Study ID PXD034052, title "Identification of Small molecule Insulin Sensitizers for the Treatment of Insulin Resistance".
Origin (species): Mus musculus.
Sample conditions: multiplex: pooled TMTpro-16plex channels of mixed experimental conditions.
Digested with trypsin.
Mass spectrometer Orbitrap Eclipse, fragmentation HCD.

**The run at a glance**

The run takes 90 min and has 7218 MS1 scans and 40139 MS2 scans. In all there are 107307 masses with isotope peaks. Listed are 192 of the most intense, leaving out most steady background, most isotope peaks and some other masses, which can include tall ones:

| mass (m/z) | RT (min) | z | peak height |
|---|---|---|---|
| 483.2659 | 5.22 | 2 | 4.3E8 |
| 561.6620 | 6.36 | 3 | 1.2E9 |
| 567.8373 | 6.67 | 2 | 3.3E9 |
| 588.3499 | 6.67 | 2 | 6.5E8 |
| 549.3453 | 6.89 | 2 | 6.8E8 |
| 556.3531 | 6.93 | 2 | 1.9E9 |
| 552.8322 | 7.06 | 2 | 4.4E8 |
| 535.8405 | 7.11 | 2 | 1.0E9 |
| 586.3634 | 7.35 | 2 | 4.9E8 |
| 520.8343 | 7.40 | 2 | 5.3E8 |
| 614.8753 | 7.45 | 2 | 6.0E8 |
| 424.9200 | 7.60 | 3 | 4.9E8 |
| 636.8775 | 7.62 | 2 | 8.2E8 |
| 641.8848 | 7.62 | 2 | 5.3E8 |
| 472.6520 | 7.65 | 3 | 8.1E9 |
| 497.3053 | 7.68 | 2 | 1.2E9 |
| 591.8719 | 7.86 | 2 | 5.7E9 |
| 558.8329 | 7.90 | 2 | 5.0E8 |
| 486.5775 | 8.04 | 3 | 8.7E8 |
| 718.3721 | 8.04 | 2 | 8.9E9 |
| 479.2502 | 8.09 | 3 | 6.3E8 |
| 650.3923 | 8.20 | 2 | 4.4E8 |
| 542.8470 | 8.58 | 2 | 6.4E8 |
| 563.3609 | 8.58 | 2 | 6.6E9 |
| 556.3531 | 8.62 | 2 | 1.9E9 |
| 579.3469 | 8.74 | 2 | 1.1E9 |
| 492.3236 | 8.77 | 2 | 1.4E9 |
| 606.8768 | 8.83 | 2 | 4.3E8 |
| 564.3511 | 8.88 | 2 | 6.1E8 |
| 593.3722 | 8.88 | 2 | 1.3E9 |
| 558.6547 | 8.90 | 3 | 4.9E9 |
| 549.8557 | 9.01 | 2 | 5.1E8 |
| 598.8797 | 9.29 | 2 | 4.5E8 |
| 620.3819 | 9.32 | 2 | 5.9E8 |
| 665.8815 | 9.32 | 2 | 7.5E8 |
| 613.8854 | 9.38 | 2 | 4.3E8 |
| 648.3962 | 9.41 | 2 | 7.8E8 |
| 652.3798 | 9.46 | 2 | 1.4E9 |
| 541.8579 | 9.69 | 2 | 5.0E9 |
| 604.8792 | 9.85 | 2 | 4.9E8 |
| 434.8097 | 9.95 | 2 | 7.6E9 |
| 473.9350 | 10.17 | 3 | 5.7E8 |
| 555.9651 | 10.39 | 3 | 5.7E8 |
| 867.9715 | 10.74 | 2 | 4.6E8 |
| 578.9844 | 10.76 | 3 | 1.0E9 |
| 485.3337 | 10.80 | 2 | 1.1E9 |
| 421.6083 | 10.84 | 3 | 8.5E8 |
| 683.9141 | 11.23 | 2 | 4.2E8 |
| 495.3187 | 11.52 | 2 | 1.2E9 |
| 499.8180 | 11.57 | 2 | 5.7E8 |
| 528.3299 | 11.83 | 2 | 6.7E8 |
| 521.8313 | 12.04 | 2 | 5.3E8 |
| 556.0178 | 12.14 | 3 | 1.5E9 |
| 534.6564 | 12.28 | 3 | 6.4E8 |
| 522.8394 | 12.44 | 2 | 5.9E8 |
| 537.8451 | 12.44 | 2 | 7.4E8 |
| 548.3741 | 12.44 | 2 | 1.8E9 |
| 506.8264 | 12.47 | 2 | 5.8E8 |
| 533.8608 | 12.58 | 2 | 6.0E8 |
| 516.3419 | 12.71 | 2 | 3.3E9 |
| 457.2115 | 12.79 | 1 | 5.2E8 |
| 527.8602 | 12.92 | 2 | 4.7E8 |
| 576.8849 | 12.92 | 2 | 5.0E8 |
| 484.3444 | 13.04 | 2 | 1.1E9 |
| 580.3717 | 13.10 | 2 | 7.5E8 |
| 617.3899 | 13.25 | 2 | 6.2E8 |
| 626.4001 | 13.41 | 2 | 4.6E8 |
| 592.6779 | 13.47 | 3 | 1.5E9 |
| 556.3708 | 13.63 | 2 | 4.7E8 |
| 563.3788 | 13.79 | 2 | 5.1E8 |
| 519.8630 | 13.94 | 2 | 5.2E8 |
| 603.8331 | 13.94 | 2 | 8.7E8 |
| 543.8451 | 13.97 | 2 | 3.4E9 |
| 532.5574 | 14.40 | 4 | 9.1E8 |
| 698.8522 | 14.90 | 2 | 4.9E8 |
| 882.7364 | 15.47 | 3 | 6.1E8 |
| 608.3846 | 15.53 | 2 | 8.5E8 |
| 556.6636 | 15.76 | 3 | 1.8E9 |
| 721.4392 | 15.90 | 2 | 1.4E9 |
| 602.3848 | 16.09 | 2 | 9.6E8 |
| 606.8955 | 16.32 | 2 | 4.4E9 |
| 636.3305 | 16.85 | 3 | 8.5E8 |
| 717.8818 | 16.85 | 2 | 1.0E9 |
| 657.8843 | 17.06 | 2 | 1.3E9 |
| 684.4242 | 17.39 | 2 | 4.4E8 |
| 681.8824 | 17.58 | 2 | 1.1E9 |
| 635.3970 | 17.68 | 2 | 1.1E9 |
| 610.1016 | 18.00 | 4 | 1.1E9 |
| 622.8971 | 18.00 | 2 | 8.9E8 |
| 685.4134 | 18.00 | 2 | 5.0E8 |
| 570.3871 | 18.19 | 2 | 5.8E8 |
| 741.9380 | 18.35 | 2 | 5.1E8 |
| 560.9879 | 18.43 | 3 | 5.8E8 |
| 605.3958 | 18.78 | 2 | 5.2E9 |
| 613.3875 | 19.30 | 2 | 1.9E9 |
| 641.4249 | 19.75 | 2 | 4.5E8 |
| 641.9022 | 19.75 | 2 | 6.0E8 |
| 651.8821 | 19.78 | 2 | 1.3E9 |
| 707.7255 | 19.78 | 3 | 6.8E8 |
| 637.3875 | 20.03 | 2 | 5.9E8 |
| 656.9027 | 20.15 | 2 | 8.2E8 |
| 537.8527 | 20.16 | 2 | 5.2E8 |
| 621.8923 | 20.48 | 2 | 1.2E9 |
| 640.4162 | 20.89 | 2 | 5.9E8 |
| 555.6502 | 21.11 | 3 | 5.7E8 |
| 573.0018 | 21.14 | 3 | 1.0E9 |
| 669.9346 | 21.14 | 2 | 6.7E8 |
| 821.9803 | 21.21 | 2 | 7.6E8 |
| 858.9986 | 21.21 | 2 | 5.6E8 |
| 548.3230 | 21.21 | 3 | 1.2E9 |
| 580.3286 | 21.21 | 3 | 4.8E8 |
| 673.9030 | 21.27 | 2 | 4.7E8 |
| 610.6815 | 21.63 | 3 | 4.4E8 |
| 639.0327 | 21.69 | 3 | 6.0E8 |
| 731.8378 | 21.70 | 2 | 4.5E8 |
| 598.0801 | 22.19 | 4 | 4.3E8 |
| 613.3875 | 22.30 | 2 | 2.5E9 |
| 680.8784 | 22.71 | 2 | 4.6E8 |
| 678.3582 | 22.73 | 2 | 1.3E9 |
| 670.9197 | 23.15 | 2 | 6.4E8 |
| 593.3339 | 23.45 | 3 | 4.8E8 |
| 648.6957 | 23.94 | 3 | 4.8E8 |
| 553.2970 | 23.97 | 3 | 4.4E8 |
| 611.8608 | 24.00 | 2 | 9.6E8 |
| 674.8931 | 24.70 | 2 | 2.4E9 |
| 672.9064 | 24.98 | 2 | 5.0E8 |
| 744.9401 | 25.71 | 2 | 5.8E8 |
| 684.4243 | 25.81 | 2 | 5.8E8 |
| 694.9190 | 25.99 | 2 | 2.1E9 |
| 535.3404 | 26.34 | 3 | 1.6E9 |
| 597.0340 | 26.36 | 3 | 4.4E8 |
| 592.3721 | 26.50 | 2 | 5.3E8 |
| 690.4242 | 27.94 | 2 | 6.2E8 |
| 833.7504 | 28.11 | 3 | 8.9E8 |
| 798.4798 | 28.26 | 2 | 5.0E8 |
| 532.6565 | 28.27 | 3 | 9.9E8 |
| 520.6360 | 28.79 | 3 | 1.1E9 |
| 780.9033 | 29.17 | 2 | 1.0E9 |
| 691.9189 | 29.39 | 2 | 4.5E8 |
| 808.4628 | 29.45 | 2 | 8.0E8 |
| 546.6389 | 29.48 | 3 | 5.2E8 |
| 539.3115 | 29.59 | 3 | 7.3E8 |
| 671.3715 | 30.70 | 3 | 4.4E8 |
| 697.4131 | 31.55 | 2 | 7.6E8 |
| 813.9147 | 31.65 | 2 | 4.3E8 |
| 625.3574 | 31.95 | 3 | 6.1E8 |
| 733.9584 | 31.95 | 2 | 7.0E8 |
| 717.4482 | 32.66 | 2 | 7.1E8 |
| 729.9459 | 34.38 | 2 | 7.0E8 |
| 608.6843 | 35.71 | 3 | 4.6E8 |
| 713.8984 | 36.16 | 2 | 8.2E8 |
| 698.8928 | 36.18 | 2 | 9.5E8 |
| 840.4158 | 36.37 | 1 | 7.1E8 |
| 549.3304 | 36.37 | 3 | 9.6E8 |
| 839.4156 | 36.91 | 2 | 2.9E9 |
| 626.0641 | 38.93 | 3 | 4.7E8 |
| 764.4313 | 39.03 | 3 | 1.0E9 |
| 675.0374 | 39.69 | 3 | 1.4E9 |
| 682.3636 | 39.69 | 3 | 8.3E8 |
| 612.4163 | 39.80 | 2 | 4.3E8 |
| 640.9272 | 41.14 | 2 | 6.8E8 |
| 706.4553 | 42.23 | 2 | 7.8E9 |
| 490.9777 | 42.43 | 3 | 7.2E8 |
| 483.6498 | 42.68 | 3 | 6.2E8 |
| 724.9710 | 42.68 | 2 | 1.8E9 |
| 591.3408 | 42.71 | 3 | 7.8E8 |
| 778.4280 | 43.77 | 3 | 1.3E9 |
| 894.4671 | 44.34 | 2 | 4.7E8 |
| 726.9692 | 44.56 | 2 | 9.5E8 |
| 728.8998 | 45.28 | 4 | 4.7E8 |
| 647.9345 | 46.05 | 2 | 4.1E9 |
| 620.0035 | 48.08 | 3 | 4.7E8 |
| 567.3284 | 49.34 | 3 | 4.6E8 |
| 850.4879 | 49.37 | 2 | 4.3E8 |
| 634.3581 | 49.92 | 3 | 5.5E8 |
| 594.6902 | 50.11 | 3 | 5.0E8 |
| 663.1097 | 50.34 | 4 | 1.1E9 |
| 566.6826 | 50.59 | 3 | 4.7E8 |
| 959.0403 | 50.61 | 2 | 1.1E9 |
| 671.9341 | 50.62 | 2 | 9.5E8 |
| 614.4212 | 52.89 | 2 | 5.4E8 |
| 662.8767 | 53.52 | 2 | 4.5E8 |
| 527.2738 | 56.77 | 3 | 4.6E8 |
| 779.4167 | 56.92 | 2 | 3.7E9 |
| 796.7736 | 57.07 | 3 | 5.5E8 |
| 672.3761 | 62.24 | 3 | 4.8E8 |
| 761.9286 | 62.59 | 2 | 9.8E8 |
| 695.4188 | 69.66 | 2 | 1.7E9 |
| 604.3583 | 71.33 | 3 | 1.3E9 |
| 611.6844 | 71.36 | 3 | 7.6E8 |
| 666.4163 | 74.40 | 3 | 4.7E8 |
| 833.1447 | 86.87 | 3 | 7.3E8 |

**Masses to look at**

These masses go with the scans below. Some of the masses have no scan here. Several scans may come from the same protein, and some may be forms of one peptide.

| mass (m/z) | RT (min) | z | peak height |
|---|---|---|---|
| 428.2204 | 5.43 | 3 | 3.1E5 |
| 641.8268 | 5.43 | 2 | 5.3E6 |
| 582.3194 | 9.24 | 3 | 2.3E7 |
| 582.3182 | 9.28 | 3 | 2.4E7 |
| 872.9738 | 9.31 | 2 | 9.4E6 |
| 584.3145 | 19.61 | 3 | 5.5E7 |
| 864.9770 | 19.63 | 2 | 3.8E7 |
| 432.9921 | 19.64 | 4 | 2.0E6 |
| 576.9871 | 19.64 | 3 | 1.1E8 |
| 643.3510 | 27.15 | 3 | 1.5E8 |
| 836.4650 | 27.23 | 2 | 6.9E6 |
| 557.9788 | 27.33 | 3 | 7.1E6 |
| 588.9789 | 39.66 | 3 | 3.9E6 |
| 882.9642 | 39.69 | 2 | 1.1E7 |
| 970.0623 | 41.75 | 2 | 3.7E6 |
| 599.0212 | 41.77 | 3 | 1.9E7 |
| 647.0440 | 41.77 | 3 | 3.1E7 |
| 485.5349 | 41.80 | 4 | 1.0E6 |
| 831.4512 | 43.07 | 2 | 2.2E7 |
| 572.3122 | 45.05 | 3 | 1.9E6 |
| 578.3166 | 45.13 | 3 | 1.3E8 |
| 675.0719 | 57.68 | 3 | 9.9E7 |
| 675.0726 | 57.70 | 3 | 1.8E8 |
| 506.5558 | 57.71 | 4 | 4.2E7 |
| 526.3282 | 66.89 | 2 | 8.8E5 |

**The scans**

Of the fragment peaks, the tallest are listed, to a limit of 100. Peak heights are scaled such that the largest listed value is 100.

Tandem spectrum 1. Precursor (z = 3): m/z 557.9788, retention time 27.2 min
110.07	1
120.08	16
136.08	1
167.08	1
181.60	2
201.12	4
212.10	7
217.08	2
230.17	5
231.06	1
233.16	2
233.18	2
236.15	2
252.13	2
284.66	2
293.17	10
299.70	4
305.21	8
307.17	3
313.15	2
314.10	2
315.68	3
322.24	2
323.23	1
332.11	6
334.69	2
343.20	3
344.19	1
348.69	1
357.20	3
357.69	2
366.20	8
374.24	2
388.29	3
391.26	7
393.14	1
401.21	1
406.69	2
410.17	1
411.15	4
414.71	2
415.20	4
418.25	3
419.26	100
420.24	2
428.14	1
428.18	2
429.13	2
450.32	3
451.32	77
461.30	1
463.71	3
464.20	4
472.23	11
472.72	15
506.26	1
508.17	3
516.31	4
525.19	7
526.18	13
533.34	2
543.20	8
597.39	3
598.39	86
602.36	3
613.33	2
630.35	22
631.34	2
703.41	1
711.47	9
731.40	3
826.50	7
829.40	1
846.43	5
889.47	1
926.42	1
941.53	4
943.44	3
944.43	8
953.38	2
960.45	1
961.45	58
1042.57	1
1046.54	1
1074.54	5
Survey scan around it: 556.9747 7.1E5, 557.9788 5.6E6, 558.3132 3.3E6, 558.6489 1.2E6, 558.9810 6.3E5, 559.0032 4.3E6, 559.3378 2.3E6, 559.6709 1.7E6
Best match: (+304.21)-NPNTDDLFK(+304.21), probability 0.99
From: Plastin-3 (Pls3, Q99K51)
Fragment assignments: imm. F 120.08, PN internal 212.10, TD internal 217.08, DD internal 231.06, y2 2+ 299.70, intact tag 305.21, PNT internal 313.15, TDD-H2O internal 314.10, TDD internal 332.11, a1 391.26, b1 419.26, PNTD internal 428.18, y1 451.32, b2 516.31, PNTDD internal 543.20, y2 598.39, a3 602.36, b3-NH3 613.33, b3 630.35, a4 703.41, y3 711.47, b4 731.40, y4 826.50, b5-NH3 829.40, b5 846.43, y5 941.53, b6-H2O 943.44, b6-NH3 944.43, b6 961.45, y6 1042.57, a7 1046.54, b7 1074.54

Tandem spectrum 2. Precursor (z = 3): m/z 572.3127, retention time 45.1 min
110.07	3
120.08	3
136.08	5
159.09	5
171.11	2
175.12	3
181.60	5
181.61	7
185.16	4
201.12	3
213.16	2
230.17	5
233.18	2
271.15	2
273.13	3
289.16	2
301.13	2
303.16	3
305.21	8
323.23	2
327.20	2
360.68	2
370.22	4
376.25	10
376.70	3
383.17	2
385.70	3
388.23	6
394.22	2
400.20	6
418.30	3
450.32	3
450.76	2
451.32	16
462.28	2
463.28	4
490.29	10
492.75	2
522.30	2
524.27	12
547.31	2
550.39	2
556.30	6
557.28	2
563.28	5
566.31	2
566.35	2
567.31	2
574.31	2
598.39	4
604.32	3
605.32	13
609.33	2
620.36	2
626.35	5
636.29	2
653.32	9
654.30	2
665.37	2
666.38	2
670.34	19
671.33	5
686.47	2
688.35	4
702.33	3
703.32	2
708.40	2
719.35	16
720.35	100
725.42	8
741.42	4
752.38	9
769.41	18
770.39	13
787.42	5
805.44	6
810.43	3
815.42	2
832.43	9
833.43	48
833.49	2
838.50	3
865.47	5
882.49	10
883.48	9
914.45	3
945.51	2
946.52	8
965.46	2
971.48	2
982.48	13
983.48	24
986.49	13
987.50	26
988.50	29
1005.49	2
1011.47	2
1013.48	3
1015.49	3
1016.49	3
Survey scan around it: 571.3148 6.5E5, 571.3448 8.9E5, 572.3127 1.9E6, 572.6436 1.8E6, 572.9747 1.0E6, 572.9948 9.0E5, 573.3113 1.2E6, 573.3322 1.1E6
Best match: unidentified

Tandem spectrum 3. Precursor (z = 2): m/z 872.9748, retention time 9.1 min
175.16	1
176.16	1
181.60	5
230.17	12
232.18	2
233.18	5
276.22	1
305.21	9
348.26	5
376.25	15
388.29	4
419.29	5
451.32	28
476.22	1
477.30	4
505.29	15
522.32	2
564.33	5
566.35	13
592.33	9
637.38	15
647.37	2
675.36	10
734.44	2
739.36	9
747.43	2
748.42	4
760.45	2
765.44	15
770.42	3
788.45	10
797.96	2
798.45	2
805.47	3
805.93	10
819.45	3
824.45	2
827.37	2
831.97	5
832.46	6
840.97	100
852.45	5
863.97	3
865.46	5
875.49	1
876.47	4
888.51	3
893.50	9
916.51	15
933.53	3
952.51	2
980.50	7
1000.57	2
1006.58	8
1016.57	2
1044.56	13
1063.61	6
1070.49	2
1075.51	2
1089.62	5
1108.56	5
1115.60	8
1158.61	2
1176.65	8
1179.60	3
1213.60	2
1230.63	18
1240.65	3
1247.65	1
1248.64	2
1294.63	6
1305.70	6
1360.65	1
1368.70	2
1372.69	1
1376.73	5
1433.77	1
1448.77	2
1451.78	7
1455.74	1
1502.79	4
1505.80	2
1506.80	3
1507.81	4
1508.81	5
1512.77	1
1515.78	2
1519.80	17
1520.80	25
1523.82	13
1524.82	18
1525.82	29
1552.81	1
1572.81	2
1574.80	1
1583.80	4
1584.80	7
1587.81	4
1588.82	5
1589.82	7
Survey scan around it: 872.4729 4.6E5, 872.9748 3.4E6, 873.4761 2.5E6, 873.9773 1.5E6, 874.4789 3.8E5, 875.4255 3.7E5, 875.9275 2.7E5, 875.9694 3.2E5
Best match: (+304.21)-AESM(+15.99)LQQADK(+304.21), probability 0.99
From: Plastin-3 (Pls3, Q99K51)
Fragment assignments: intact tag 305.21, a1 348.26, b1 376.25, y1 451.32, SM(+15.99)LQ internal 476.22, a2 477.30, b2 505.29, a3 564.33, y2 566.35, b3 592.33, y3 637.38, b4-CH4SO 675.36, b4 739.36, y4-H2O 747.43, y4-NH3 748.42, y4 765.44, b5-CH4SO 788.45, a5 824.45, precursor-CH4SO 2+ 840.97, b5 852.45, precursor-H2O 2+ 863.97, y5-H2O 875.49, y5-NH3 876.47, y5 893.50, b6-CH4SO 916.51, a6 952.51, b6 980.50, y6 1006.58, b7-CH4SO 1044.56, y7-CH4SO 1089.62, b7 1108.56, b8-CH4SO 1115.60, y8-CH4SO 1176.65, b8 1179.60, b9-CH4SO 1230.63, y8 1240.65, b9 1294.63, y9-CH4SO 1305.70

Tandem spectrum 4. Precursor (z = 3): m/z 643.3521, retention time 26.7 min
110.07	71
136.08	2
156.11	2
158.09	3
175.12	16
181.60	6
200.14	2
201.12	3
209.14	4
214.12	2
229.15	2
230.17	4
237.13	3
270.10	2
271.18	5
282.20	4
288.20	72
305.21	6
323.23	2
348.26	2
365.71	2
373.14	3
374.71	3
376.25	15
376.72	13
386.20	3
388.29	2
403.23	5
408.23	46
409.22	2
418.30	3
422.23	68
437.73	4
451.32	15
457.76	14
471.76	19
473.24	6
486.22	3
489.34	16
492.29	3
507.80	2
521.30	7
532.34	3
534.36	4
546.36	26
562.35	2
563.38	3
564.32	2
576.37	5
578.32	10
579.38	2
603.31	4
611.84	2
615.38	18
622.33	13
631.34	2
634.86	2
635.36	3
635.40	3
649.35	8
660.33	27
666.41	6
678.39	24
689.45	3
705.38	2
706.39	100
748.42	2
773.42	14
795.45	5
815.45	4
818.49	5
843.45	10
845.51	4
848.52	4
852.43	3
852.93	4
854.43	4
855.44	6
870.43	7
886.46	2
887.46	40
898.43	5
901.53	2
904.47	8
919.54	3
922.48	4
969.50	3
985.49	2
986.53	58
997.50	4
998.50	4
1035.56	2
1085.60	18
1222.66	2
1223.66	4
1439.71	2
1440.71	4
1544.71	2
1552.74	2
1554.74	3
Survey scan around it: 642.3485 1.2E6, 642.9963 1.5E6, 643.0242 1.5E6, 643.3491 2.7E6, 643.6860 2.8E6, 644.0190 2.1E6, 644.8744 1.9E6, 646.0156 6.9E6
Best match: (+304.21)-AIGC(+57.02)HVVNIGAEDLR, probability 0.99
From: Plastin-3 (Pls3, Q99K51)
Fragment assignments: imm. H 110.07, y1-NH3 158.09, y1 175.12, HV-CO internal 209.14, VN internal 214.12, HV internal 237.13, y2-NH3 271.18, y2 288.20, intact tag 305.21, a1 348.26, GAED internal 373.14, b1 376.25, y3-NH3 386.20, y3 403.23, b5 2+ 422.23, b6 2+ 471.76, b2 489.34, b7 2+ 521.30, b3 546.36, b8 2+ 578.32, y5 603.31, b9 2+ 634.86, b9 2+ M+1 635.36, y6 660.33, a4 678.39, b4 706.39, y7 773.42, a5 815.45, b5 843.45, y8-NH3 870.43, y8 887.46, y9-NH3 969.50, y9 986.53, y10 1085.60, y11 1222.66, y13 1439.71

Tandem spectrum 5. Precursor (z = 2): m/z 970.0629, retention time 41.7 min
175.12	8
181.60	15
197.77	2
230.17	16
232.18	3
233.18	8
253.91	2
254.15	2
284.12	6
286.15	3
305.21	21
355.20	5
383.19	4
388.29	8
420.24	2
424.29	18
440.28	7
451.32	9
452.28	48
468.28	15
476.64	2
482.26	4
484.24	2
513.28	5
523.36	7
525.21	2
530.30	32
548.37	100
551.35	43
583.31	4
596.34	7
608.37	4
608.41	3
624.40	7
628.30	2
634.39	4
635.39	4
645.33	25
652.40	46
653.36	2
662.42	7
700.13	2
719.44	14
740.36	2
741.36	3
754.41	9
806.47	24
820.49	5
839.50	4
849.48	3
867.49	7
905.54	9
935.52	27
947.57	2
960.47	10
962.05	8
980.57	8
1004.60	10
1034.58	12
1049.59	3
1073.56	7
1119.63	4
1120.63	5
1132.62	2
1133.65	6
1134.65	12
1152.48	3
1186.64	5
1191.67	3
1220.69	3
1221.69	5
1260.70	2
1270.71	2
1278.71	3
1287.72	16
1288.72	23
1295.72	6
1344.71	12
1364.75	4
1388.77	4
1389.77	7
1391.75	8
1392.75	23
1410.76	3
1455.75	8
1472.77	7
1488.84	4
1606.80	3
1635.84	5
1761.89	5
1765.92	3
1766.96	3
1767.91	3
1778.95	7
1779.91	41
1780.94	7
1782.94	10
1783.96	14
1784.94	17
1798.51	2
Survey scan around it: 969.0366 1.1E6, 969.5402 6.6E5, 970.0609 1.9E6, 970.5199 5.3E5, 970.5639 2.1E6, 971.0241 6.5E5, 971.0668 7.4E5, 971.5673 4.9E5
Best match: (+304.21)-FVTPADVVSGNPK(+304.21), probability 0.99
From: Plastin-3 (Pls3, Q99K51) (or a close relative)
Fragment assignments: PAD internal 284.12, intact tag 305.21, PADV internal 383.19, a1 424.29, y1 451.32, b1 452.28, PADVV internal 482.26, a2 523.36, y2 548.37, b2 551.35, a3 624.40, b3-H2O 634.39, b3 652.40, y3 662.42, y4 719.44, y5 806.47, b5 820.49, y6 905.54, b6 935.52, y7 1004.60, b7 1034.58, y8 1119.63, y8 M+1 1120.63, b8 1133.65, b9 1220.69, b9 M+1 1221.69, y10-NH3 1270.71, y10 1287.72, y10 M+1 1288.72, y11 1388.77, b11 1391.75

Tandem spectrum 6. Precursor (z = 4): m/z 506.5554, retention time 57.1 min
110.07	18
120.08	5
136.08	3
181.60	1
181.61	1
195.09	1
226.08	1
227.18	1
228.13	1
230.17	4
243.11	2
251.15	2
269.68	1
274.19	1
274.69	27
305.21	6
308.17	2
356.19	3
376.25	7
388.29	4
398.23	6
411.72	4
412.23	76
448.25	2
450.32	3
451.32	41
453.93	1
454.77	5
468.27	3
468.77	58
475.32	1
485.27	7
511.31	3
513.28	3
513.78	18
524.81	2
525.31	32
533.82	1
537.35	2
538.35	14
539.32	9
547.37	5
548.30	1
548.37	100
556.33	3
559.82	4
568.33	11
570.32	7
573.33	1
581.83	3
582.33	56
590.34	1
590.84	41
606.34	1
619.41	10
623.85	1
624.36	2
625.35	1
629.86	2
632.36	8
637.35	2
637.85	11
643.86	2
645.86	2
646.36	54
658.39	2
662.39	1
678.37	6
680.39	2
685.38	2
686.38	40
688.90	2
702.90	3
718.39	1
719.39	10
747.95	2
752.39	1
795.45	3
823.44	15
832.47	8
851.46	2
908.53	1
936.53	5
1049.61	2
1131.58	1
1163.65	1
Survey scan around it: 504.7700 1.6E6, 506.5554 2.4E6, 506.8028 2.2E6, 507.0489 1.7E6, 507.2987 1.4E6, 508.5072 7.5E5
Best match: (+304.21)-AYFHLLNQIAPK(+304.21), probability 0.99
From: Plastin-3 (Pls3, Q99K51) (or a close relative)
Fragment assignments: imm. H 110.07, imm. F 120.08, imm. Y 136.08, LL internal 227.18, LN internal 228.13, NQ internal 243.11, HL internal 251.15, y2 2+ 274.69, intact tag 305.21, LNQ internal 356.19, b1 376.25, b4 2+ 412.23, y1 451.32, b5 2+ 468.77, b6 2+ 525.31, b2 539.32, y2 548.37, b7-H2O 2+ 573.33, b7 2+ 582.33, y3 619.41, b8-H2O 2+ 637.35, b8-NH3 2+ 637.85, b8 2+ 646.36, a3 658.39, b3 686.38, b9 2+ 702.90, a4 795.45, b4 823.44, a5 908.53, b5 936.53, b6 1049.61, b7 1163.65

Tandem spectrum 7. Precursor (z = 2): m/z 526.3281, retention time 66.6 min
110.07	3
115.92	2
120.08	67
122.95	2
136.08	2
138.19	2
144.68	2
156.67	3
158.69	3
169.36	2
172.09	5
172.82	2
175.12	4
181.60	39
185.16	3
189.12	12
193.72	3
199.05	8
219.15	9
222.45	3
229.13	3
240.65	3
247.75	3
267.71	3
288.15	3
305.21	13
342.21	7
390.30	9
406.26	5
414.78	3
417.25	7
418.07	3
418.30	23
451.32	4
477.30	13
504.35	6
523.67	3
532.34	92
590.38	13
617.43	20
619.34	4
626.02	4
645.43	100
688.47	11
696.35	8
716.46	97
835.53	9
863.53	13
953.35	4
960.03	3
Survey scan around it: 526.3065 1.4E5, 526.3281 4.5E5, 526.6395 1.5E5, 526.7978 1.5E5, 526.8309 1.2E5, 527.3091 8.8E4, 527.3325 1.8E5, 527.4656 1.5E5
Best match: (+304.21)-LNLAFVA, probability 0.85
From: Plastin-3 (Pls3, Q99K51) (or a close relative)
Fragment assignments: imm. F 120.08, y2 189.12, intact tag 305.21, a1 390.30, b1 418.30, a2 504.35, b2 532.34, a3 617.43, b3 645.43, a4 688.47, b4 716.46, a5 835.53, b5 863.53

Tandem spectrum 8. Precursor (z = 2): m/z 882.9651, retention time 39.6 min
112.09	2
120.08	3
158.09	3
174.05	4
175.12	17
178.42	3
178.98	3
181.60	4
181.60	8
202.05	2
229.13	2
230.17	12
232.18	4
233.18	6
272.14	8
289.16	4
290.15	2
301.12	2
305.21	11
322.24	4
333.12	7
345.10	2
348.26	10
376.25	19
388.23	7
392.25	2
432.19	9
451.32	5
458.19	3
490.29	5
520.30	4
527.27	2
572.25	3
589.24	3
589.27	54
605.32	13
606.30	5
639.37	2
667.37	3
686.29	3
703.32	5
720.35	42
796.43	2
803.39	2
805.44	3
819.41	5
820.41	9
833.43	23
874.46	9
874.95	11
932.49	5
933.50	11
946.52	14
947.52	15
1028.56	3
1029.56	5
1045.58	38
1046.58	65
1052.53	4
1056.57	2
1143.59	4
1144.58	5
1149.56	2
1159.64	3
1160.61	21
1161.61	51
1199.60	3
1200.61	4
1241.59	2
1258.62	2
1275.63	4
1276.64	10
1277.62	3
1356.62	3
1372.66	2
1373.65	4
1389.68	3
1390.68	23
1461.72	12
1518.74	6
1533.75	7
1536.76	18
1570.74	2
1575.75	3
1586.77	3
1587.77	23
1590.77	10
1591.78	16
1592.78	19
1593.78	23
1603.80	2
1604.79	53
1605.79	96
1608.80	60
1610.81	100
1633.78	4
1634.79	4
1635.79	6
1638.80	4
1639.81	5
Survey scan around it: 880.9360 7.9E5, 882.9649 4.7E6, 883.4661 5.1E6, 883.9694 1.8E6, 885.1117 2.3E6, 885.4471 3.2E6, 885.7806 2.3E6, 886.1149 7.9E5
Best match: (+304.21)-ANDDIIVNW(+31.99)VNR, probability 0.90
From: Plastin-3 (Pls3, Q99K51)
Fragment assignments: imm. R-NH3 112.09, y1-NH3 158.09, y1 175.12, y2-NH3 272.14, y2 289.16, intact tag 305.21, NDD internal 345.10, a1 348.26, b1 376.25, y3 388.23, VNW(+31.99) internal 432.19, NDDI internal 458.19, b2 490.29, y4-NH3 589.27, b3 605.32, y4 606.30, b4-NH3 703.32, b4 720.35, a5 805.44, y6 819.41, b5 833.43, y7 932.49, b6 946.52, b6 M+1 947.52, b7-NH3 1028.56, b7 1045.58, y9-NH3 1143.59, y9-NH3 M+1 1144.58, b8 1159.64, y9 1160.61, y10 1275.63, y11-NH3 1372.66, y11 1389.68

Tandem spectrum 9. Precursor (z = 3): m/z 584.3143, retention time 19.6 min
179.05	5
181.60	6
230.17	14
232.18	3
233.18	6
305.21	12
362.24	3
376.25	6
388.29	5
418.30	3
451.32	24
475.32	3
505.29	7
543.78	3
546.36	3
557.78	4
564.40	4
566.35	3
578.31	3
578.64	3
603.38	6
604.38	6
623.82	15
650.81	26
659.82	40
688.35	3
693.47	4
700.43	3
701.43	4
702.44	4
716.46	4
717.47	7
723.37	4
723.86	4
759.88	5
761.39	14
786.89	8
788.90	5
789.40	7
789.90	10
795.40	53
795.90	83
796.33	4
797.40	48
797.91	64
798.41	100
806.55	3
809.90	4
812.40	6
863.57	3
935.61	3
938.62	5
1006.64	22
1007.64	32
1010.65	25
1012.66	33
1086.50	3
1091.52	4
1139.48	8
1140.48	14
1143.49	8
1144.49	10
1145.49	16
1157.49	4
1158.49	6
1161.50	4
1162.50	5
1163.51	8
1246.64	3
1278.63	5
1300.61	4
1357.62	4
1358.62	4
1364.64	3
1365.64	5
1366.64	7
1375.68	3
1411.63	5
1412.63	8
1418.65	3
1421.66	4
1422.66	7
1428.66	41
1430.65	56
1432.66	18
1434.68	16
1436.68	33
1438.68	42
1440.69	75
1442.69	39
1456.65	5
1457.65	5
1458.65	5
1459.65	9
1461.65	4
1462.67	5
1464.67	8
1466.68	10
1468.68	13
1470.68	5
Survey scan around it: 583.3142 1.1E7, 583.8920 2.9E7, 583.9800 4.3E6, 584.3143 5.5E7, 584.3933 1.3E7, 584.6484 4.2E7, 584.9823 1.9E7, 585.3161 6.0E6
Best match: unassigned

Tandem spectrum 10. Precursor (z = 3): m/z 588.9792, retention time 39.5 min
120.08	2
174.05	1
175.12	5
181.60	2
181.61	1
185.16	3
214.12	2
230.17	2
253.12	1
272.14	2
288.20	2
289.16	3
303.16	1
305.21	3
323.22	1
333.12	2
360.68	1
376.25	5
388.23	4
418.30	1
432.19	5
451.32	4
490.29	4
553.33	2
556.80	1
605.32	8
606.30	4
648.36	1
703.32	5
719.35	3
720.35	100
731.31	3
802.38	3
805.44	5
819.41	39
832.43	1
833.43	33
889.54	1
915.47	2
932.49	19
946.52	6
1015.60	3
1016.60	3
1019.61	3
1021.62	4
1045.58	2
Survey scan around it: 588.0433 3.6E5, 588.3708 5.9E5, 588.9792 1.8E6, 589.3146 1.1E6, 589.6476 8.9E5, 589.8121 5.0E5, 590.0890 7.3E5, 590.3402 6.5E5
Same neutral mass as scan 8, at another charge and at about the same time. Shared peaks include scan 8's b6, b7, y1, y2, y3, y4, y6 and y7.
Best match: (+304.21)-ANDDIIVNW(+31.99)VNR, probability 0.90
From: Plastin-3 (Pls3, Q99K51)
Fragment assignments: y1 175.12, VN internal 214.12, y2-NH3 272.14, y2 289.16, intact tag 305.21, NW(+31.99) internal 333.12, y5 2+ 360.68, b1 376.25, y3 388.23, VNW(+31.99) internal 432.19, b2 490.29, b3 605.32, y4 606.30, b4-NH3 703.32, b4 720.35, y6-NH3 802.38, a5 805.44, y6 819.41, b5 833.43, y7-NH3 915.47, y7 932.49, b6 946.52, b7 1045.58

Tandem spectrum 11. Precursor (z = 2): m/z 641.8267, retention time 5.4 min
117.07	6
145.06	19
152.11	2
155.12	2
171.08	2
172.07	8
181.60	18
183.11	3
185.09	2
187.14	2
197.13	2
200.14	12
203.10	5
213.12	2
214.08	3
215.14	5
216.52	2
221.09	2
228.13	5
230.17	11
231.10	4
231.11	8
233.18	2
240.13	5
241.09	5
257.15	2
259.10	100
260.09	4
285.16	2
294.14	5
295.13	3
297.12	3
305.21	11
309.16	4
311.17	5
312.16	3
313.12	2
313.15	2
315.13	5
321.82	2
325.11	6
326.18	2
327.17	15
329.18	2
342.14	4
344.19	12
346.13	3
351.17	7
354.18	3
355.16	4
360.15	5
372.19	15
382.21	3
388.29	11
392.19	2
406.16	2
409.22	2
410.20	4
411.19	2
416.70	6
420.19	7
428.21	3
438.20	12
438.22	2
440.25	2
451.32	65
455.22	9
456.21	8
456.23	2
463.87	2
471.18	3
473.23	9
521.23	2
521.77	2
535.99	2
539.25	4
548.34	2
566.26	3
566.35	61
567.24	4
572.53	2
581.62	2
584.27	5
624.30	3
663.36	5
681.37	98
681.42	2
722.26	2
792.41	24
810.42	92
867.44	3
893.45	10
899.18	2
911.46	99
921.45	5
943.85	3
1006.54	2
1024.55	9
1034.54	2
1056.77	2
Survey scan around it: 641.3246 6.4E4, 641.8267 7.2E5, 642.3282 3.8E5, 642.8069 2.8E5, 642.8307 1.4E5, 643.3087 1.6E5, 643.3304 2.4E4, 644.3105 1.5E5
Best match: SGNLTEDDK(+304.21), probability 0.99
From: Plastin-3 (Pls3, Q99K51)
Fragment assignments: a2 117.07, b2 145.06, GN internal 172.07, LT-CO internal 187.14, LT-H2O internal 197.13, NL-CO internal 200.14, TE-CO internal 203.10, LT internal 215.14, NL internal 228.13, TE internal 231.10, a3 231.11, b3-H2O 241.09, b3 259.10, GNL internal 285.16, intact tag 305.21, NLT-H2O internal 311.17, NLT internal 329.18, a4 344.19, TED internal 346.13, b4-H2O 354.18, b4-NH3 355.16, b4 372.19, y1 451.32, b5-H2O 455.22, b5-NH3 456.21, y5 2+ 456.23, b5 473.23, y2-H2O 548.34, y2 566.35, b6-H2O 584.27, y3-H2O 663.36, y3 681.37, y4-H2O 792.41, y4 810.42, y5-H2O 893.45, y5 911.46, y6-H2O 1006.54, y6 1024.55

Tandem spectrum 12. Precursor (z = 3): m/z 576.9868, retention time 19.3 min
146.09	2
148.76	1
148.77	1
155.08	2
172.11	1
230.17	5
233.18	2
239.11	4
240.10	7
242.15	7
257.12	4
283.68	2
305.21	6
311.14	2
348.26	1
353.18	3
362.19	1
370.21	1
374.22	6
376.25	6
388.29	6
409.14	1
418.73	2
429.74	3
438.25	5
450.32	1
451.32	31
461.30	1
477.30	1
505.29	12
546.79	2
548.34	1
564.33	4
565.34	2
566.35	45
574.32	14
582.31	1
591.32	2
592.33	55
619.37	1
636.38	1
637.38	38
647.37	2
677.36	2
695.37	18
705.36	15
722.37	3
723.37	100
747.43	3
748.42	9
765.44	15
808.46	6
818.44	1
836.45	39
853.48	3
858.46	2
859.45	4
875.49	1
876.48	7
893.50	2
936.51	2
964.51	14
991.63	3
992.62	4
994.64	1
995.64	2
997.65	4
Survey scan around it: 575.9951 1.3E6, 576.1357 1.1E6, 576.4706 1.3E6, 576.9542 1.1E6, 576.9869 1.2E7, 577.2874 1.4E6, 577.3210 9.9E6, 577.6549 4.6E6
Relative to scan 3, this peptide measures about 16.00 Da lighter. Recurring here: scan 3's b1, b2, b3, y1, y2, y3, y4 and y5. Shifted by that mass: that scan's b4 to 723.37, b5 to 836.45, b6 to 964.51.
Best match: (+304.21)-AESMLQQADK(+304.21), probability 0.99
From: Plastin-3 (Pls3, Q99K51)
Fragment assignments: LQ internal 242.15, QQ internal 257.12, y2 2+ 283.68, intact tag 305.21, a1 348.26, LQQ internal 370.21, y4-H2O 2+ 374.22, b1 376.25, y5-H2O 2+ 438.25, y1 451.32, a2 477.30, b2 505.29, y2-H2O 548.34, a3 564.33, y2 566.35, b3-H2O 574.32, b3 592.33, y3-H2O 619.37, y3 637.38, a4 695.37, b4-H2O 705.36, b4 723.37, y4-H2O 747.43, y4-NH3 748.42, y4 765.44, a5 808.46, b5-H2O 818.44, b5 836.45, y5-H2O 875.49, y5-NH3 876.48, y5 893.50, a6 936.51, b6 964.51

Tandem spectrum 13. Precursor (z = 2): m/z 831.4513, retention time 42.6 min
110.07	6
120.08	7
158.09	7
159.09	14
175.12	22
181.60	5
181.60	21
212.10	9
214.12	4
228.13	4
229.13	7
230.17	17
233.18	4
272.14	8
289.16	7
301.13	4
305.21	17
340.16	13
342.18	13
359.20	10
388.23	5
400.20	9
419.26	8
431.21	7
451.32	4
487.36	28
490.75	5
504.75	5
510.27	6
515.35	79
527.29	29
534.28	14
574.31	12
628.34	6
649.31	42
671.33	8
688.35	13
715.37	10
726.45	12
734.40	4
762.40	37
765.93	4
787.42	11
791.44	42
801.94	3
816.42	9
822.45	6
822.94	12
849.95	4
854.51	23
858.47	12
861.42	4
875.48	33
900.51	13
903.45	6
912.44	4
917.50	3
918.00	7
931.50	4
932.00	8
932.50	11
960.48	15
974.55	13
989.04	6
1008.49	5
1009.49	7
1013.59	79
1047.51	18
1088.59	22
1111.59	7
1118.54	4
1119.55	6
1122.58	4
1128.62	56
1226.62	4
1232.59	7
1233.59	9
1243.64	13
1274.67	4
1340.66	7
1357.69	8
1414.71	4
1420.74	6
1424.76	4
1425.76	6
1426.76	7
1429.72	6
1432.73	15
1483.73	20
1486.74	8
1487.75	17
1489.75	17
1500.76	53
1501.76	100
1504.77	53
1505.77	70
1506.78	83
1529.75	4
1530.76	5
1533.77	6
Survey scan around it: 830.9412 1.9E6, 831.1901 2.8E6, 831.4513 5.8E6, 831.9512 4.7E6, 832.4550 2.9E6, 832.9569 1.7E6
Relative to scan 8, the neutral mass is about 103.03 Da lighter. Shared peaks include that scan's y1, y2 and y3.
Best match: (+304.21)-NDDIIVNWVNR, probability 0.99
From: Plastin-3 (Pls3, Q99K51)
Fragment assignments: y1-NH3 158.09, imm. W 159.09, y1 175.12, y2-NH3 272.14, y2 289.16, intact tag 305.21, y3 388.23, VNW internal 400.20, b1 419.26, b2 534.28, y4 574.31, b3 649.31, y5-NH3 671.33, y5 688.35, a4 734.40, b4 762.40, y6 787.42, precursor-H2O 2+ 822.45, precursor-NH3 2+ 822.94, b5 875.48, y7 900.51, b6 974.55, y8 1013.59, b7 1088.59, y9-NH3 1111.59, y9 1128.62, y10-NH3 1226.62, y10 1243.64, b8 1274.67

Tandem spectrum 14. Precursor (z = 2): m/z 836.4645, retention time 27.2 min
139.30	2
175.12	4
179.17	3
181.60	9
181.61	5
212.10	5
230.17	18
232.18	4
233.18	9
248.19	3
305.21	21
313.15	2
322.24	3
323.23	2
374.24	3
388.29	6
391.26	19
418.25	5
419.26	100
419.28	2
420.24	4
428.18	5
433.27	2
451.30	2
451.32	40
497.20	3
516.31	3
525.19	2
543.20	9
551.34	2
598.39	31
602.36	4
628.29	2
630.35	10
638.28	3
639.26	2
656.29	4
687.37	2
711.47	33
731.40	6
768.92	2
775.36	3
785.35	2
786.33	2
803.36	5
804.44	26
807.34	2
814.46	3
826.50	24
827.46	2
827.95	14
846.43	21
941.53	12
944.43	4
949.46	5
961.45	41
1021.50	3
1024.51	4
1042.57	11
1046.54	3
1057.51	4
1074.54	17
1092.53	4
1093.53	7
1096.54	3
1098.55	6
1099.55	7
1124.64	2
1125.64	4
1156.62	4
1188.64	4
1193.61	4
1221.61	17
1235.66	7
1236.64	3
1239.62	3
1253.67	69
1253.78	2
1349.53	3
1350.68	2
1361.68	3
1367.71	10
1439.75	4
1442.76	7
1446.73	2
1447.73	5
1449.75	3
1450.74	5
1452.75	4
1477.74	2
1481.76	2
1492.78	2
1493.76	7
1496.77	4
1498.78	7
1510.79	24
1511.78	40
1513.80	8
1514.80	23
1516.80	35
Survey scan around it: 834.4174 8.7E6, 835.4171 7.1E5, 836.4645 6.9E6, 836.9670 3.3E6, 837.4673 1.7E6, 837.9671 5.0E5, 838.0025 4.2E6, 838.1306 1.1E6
Same neutral mass as scan 1, in a different charge state and at about the same time. The peaks in common include that scan's b6, b7, y1, y2, y3, y4, y5 and y6.
Best match: (+304.21)-NPNTDDLFK(+304.21), probability 0.99
From: Plastin-3 (Pls3, Q99K51)
Fragment assignments: PN internal 212.10, intact tag 305.21, PNT internal 313.15, a1 391.26, b1 419.26, PNTD internal 428.18, y1 451.32, b2 516.31, PNTDD internal 543.20, y2 598.39, a3 602.36, b3 630.35, PNTDDL internal 656.29, y3 711.47, b4 731.40, y4 826.50, precursor-H2O 2+ 827.46, precursor-NH3 2+ 827.95, b5 846.43, y5 941.53, b6-NH3 944.43, b6 961.45, y6 1042.57, a7 1046.54, b7-NH3 1057.51, b7 1074.54, y7 1156.62, a8 1193.61, b8 1221.61, y8-H2O 1235.66, y8-NH3 1236.64, y8 1253.67

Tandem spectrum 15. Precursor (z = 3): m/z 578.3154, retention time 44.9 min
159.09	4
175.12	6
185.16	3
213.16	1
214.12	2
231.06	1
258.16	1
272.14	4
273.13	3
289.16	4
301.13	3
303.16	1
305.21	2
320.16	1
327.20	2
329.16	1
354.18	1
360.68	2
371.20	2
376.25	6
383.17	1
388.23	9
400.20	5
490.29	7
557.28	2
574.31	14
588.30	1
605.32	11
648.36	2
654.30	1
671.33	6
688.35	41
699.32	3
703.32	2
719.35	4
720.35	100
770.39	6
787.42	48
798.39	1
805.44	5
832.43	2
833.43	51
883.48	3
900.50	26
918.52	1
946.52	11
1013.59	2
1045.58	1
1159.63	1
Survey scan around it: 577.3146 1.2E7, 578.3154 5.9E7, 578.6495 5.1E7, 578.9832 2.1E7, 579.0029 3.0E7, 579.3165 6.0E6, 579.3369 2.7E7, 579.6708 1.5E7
Compared with scan 8, the neutral mass is about 31.99 Da lighter. Shared peaks include that scan's b4, b5, b6, b7, b8, y1, y2 and y3. Moved by the same mass: scan 8's y4 to 574.31, y6 to 787.42, y7 to 900.50.
Best match: (+304.21)-ANDDIIVNWVNR, probability 0.99
From: Plastin-3 (Pls3, Q99K51)
Fragment assignments: imm. W 159.09, y1 175.12, IV-CO internal 185.16, IV internal 213.16, VN internal 214.12, DD internal 231.06, y2-NH3 272.14, NW-CO internal 273.13, y2 289.16, NW internal 301.13, intact tag 305.21, IVN internal 327.20, y3-NH3 371.20, b1 376.25, y3 388.23, VNW internal 400.20, b2 490.29, y4-NH3 557.28, y4 574.31, b3-NH3 588.30, b3 605.32, y5-NH3 671.33, y5 688.35, b4-NH3 703.32, b4 720.35, y6-NH3 770.39, y6 787.42, a5 805.44, b5 833.43, y7-NH3 883.48, y7 900.50, a6 918.52, b6 946.52, y8 1013.59, b7 1045.58, b8 1159.63

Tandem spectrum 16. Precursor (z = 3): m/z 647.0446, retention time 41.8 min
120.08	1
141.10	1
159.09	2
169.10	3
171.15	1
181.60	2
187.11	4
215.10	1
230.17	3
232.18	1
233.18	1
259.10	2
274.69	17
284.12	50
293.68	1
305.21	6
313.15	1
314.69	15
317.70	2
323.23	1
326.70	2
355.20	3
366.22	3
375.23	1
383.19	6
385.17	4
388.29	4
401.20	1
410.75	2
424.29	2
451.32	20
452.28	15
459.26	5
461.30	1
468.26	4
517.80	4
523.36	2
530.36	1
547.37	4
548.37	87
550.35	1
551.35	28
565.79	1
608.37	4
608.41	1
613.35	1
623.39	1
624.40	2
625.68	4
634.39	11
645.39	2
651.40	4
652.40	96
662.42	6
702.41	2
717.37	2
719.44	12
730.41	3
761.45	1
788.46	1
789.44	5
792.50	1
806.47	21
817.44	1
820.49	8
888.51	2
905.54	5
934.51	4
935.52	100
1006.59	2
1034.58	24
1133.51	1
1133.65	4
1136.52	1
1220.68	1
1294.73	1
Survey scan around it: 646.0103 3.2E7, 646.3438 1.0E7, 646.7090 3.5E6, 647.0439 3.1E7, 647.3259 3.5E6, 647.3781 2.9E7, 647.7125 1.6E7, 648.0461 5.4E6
Same neutral mass as scan 5, at another charge and at about the same time. Recurring here: that scan's b8, b9, y1, y2, y3, y4, y5 and y6.
Best match: (+304.21)-FVTPADVVSGNPK(+304.21), probability 0.99
From: Plastin-3 (Pls3, Q99K51) (or a close relative)
Fragment assignments: imm. F 120.08, PA-CO internal 141.10, PA internal 169.10, VS internal 187.11, DV internal 215.10, SGN internal 259.10, y2 2+ 274.69, PAD internal 284.12, intact tag 305.21, PADV internal 383.19, TPAD internal 385.17, DVVS internal 401.20, a1 424.29, y1 451.32, b1 452.28, a2 523.36, y2-H2O 530.36, y2 548.37, b2 551.35, a3 624.40, b3-H2O 634.39, y3-NH3 645.39, b3 652.40, y3 662.42, y4-NH3 702.41, y4 719.44, y5-H2O 788.46, y5-NH3 789.44, a5 792.50, y5 806.47, b5 820.49, y6-NH3 888.51, y6 905.54, b6 935.52, a7 1006.59, b7 1034.58, b8 1133.65, b9 1220.68

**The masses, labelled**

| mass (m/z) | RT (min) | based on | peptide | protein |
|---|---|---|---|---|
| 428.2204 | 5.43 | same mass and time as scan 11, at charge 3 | SGNLTEDDK(+304.21) | Pls3 |
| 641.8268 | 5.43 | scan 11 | SGNLTEDDK(+304.21) | Pls3 |
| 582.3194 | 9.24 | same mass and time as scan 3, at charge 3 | (+304.21)-AESM(+15.99)LQQADK(+304.21) | Pls3 |
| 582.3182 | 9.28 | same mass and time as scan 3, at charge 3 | (+304.21)-AESM(+15.99)LQQADK(+304.21) | Pls3 |
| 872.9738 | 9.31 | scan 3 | (+304.21)-AESM(+15.99)LQQADK(+304.21) | Pls3 |
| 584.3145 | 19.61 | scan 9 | no label | - |
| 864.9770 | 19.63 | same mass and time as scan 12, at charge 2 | (+304.21)-AESMLQQADK(+304.21) | Pls3 |
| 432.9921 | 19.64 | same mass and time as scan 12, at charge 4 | (+304.21)-AESMLQQADK(+304.21) | Pls3 |
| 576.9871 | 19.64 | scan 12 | (+304.21)-AESMLQQADK(+304.21) | Pls3 |
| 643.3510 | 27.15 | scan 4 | (+304.21)-AIGC(+57.02)HVVNIGAEDLR | Pls3 |
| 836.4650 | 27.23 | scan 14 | (+304.21)-NPNTDDLFK(+304.21) | Pls3 |
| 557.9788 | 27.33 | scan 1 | (+304.21)-NPNTDDLFK(+304.21) | Pls3 |
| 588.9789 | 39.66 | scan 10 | (+304.21)-ANDDIIVNW(+31.99)VNR | Pls3 |
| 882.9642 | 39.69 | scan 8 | (+304.21)-ANDDIIVNW(+31.99)VNR | Pls3 |
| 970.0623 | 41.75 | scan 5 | (+304.21)-FVTPADVVSGNPK(+304.21) | Pls3 (or a close relative) |
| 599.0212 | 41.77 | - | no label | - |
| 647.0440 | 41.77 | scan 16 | (+304.21)-FVTPADVVSGNPK(+304.21) | Pls3 (or a close relative) |
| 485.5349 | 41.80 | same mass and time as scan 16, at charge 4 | (+304.21)-FVTPADVVSGNPK(+304.21) | Pls3 (or a close relative) |
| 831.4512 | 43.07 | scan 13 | (+304.21)-NDDIIVNWVNR | Pls3 |
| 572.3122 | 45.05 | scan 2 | no label | - |
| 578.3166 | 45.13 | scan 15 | (+304.21)-ANDDIIVNWVNR | Pls3 |
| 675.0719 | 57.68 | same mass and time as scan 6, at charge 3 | (+304.21)-AYFHLLNQIAPK(+304.21) | Pls3 (or a close relative) |
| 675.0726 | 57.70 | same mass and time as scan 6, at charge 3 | (+304.21)-AYFHLLNQIAPK(+304.21) | Pls3 (or a close relative) |
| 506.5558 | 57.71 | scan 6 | (+304.21)-AYFHLLNQIAPK(+304.21) | Pls3 (or a close relative) |
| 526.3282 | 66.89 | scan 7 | (+304.21)-LNLAFVA | Pls3 (or a close relative) |

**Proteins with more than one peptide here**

- Scans 1, 3, 4, 5, 6, 7, 8, 10, 11, 12, 13, 14, 15 and 16: 9 peptides of Plastin-3 (Pls3, Q99K51). These scans cover residues 150-158, 206-220, 301-312, 337-346, 352-371, 519-530 and 574-582 of its 630 residues. 3 of the peptides could also come from a close relative.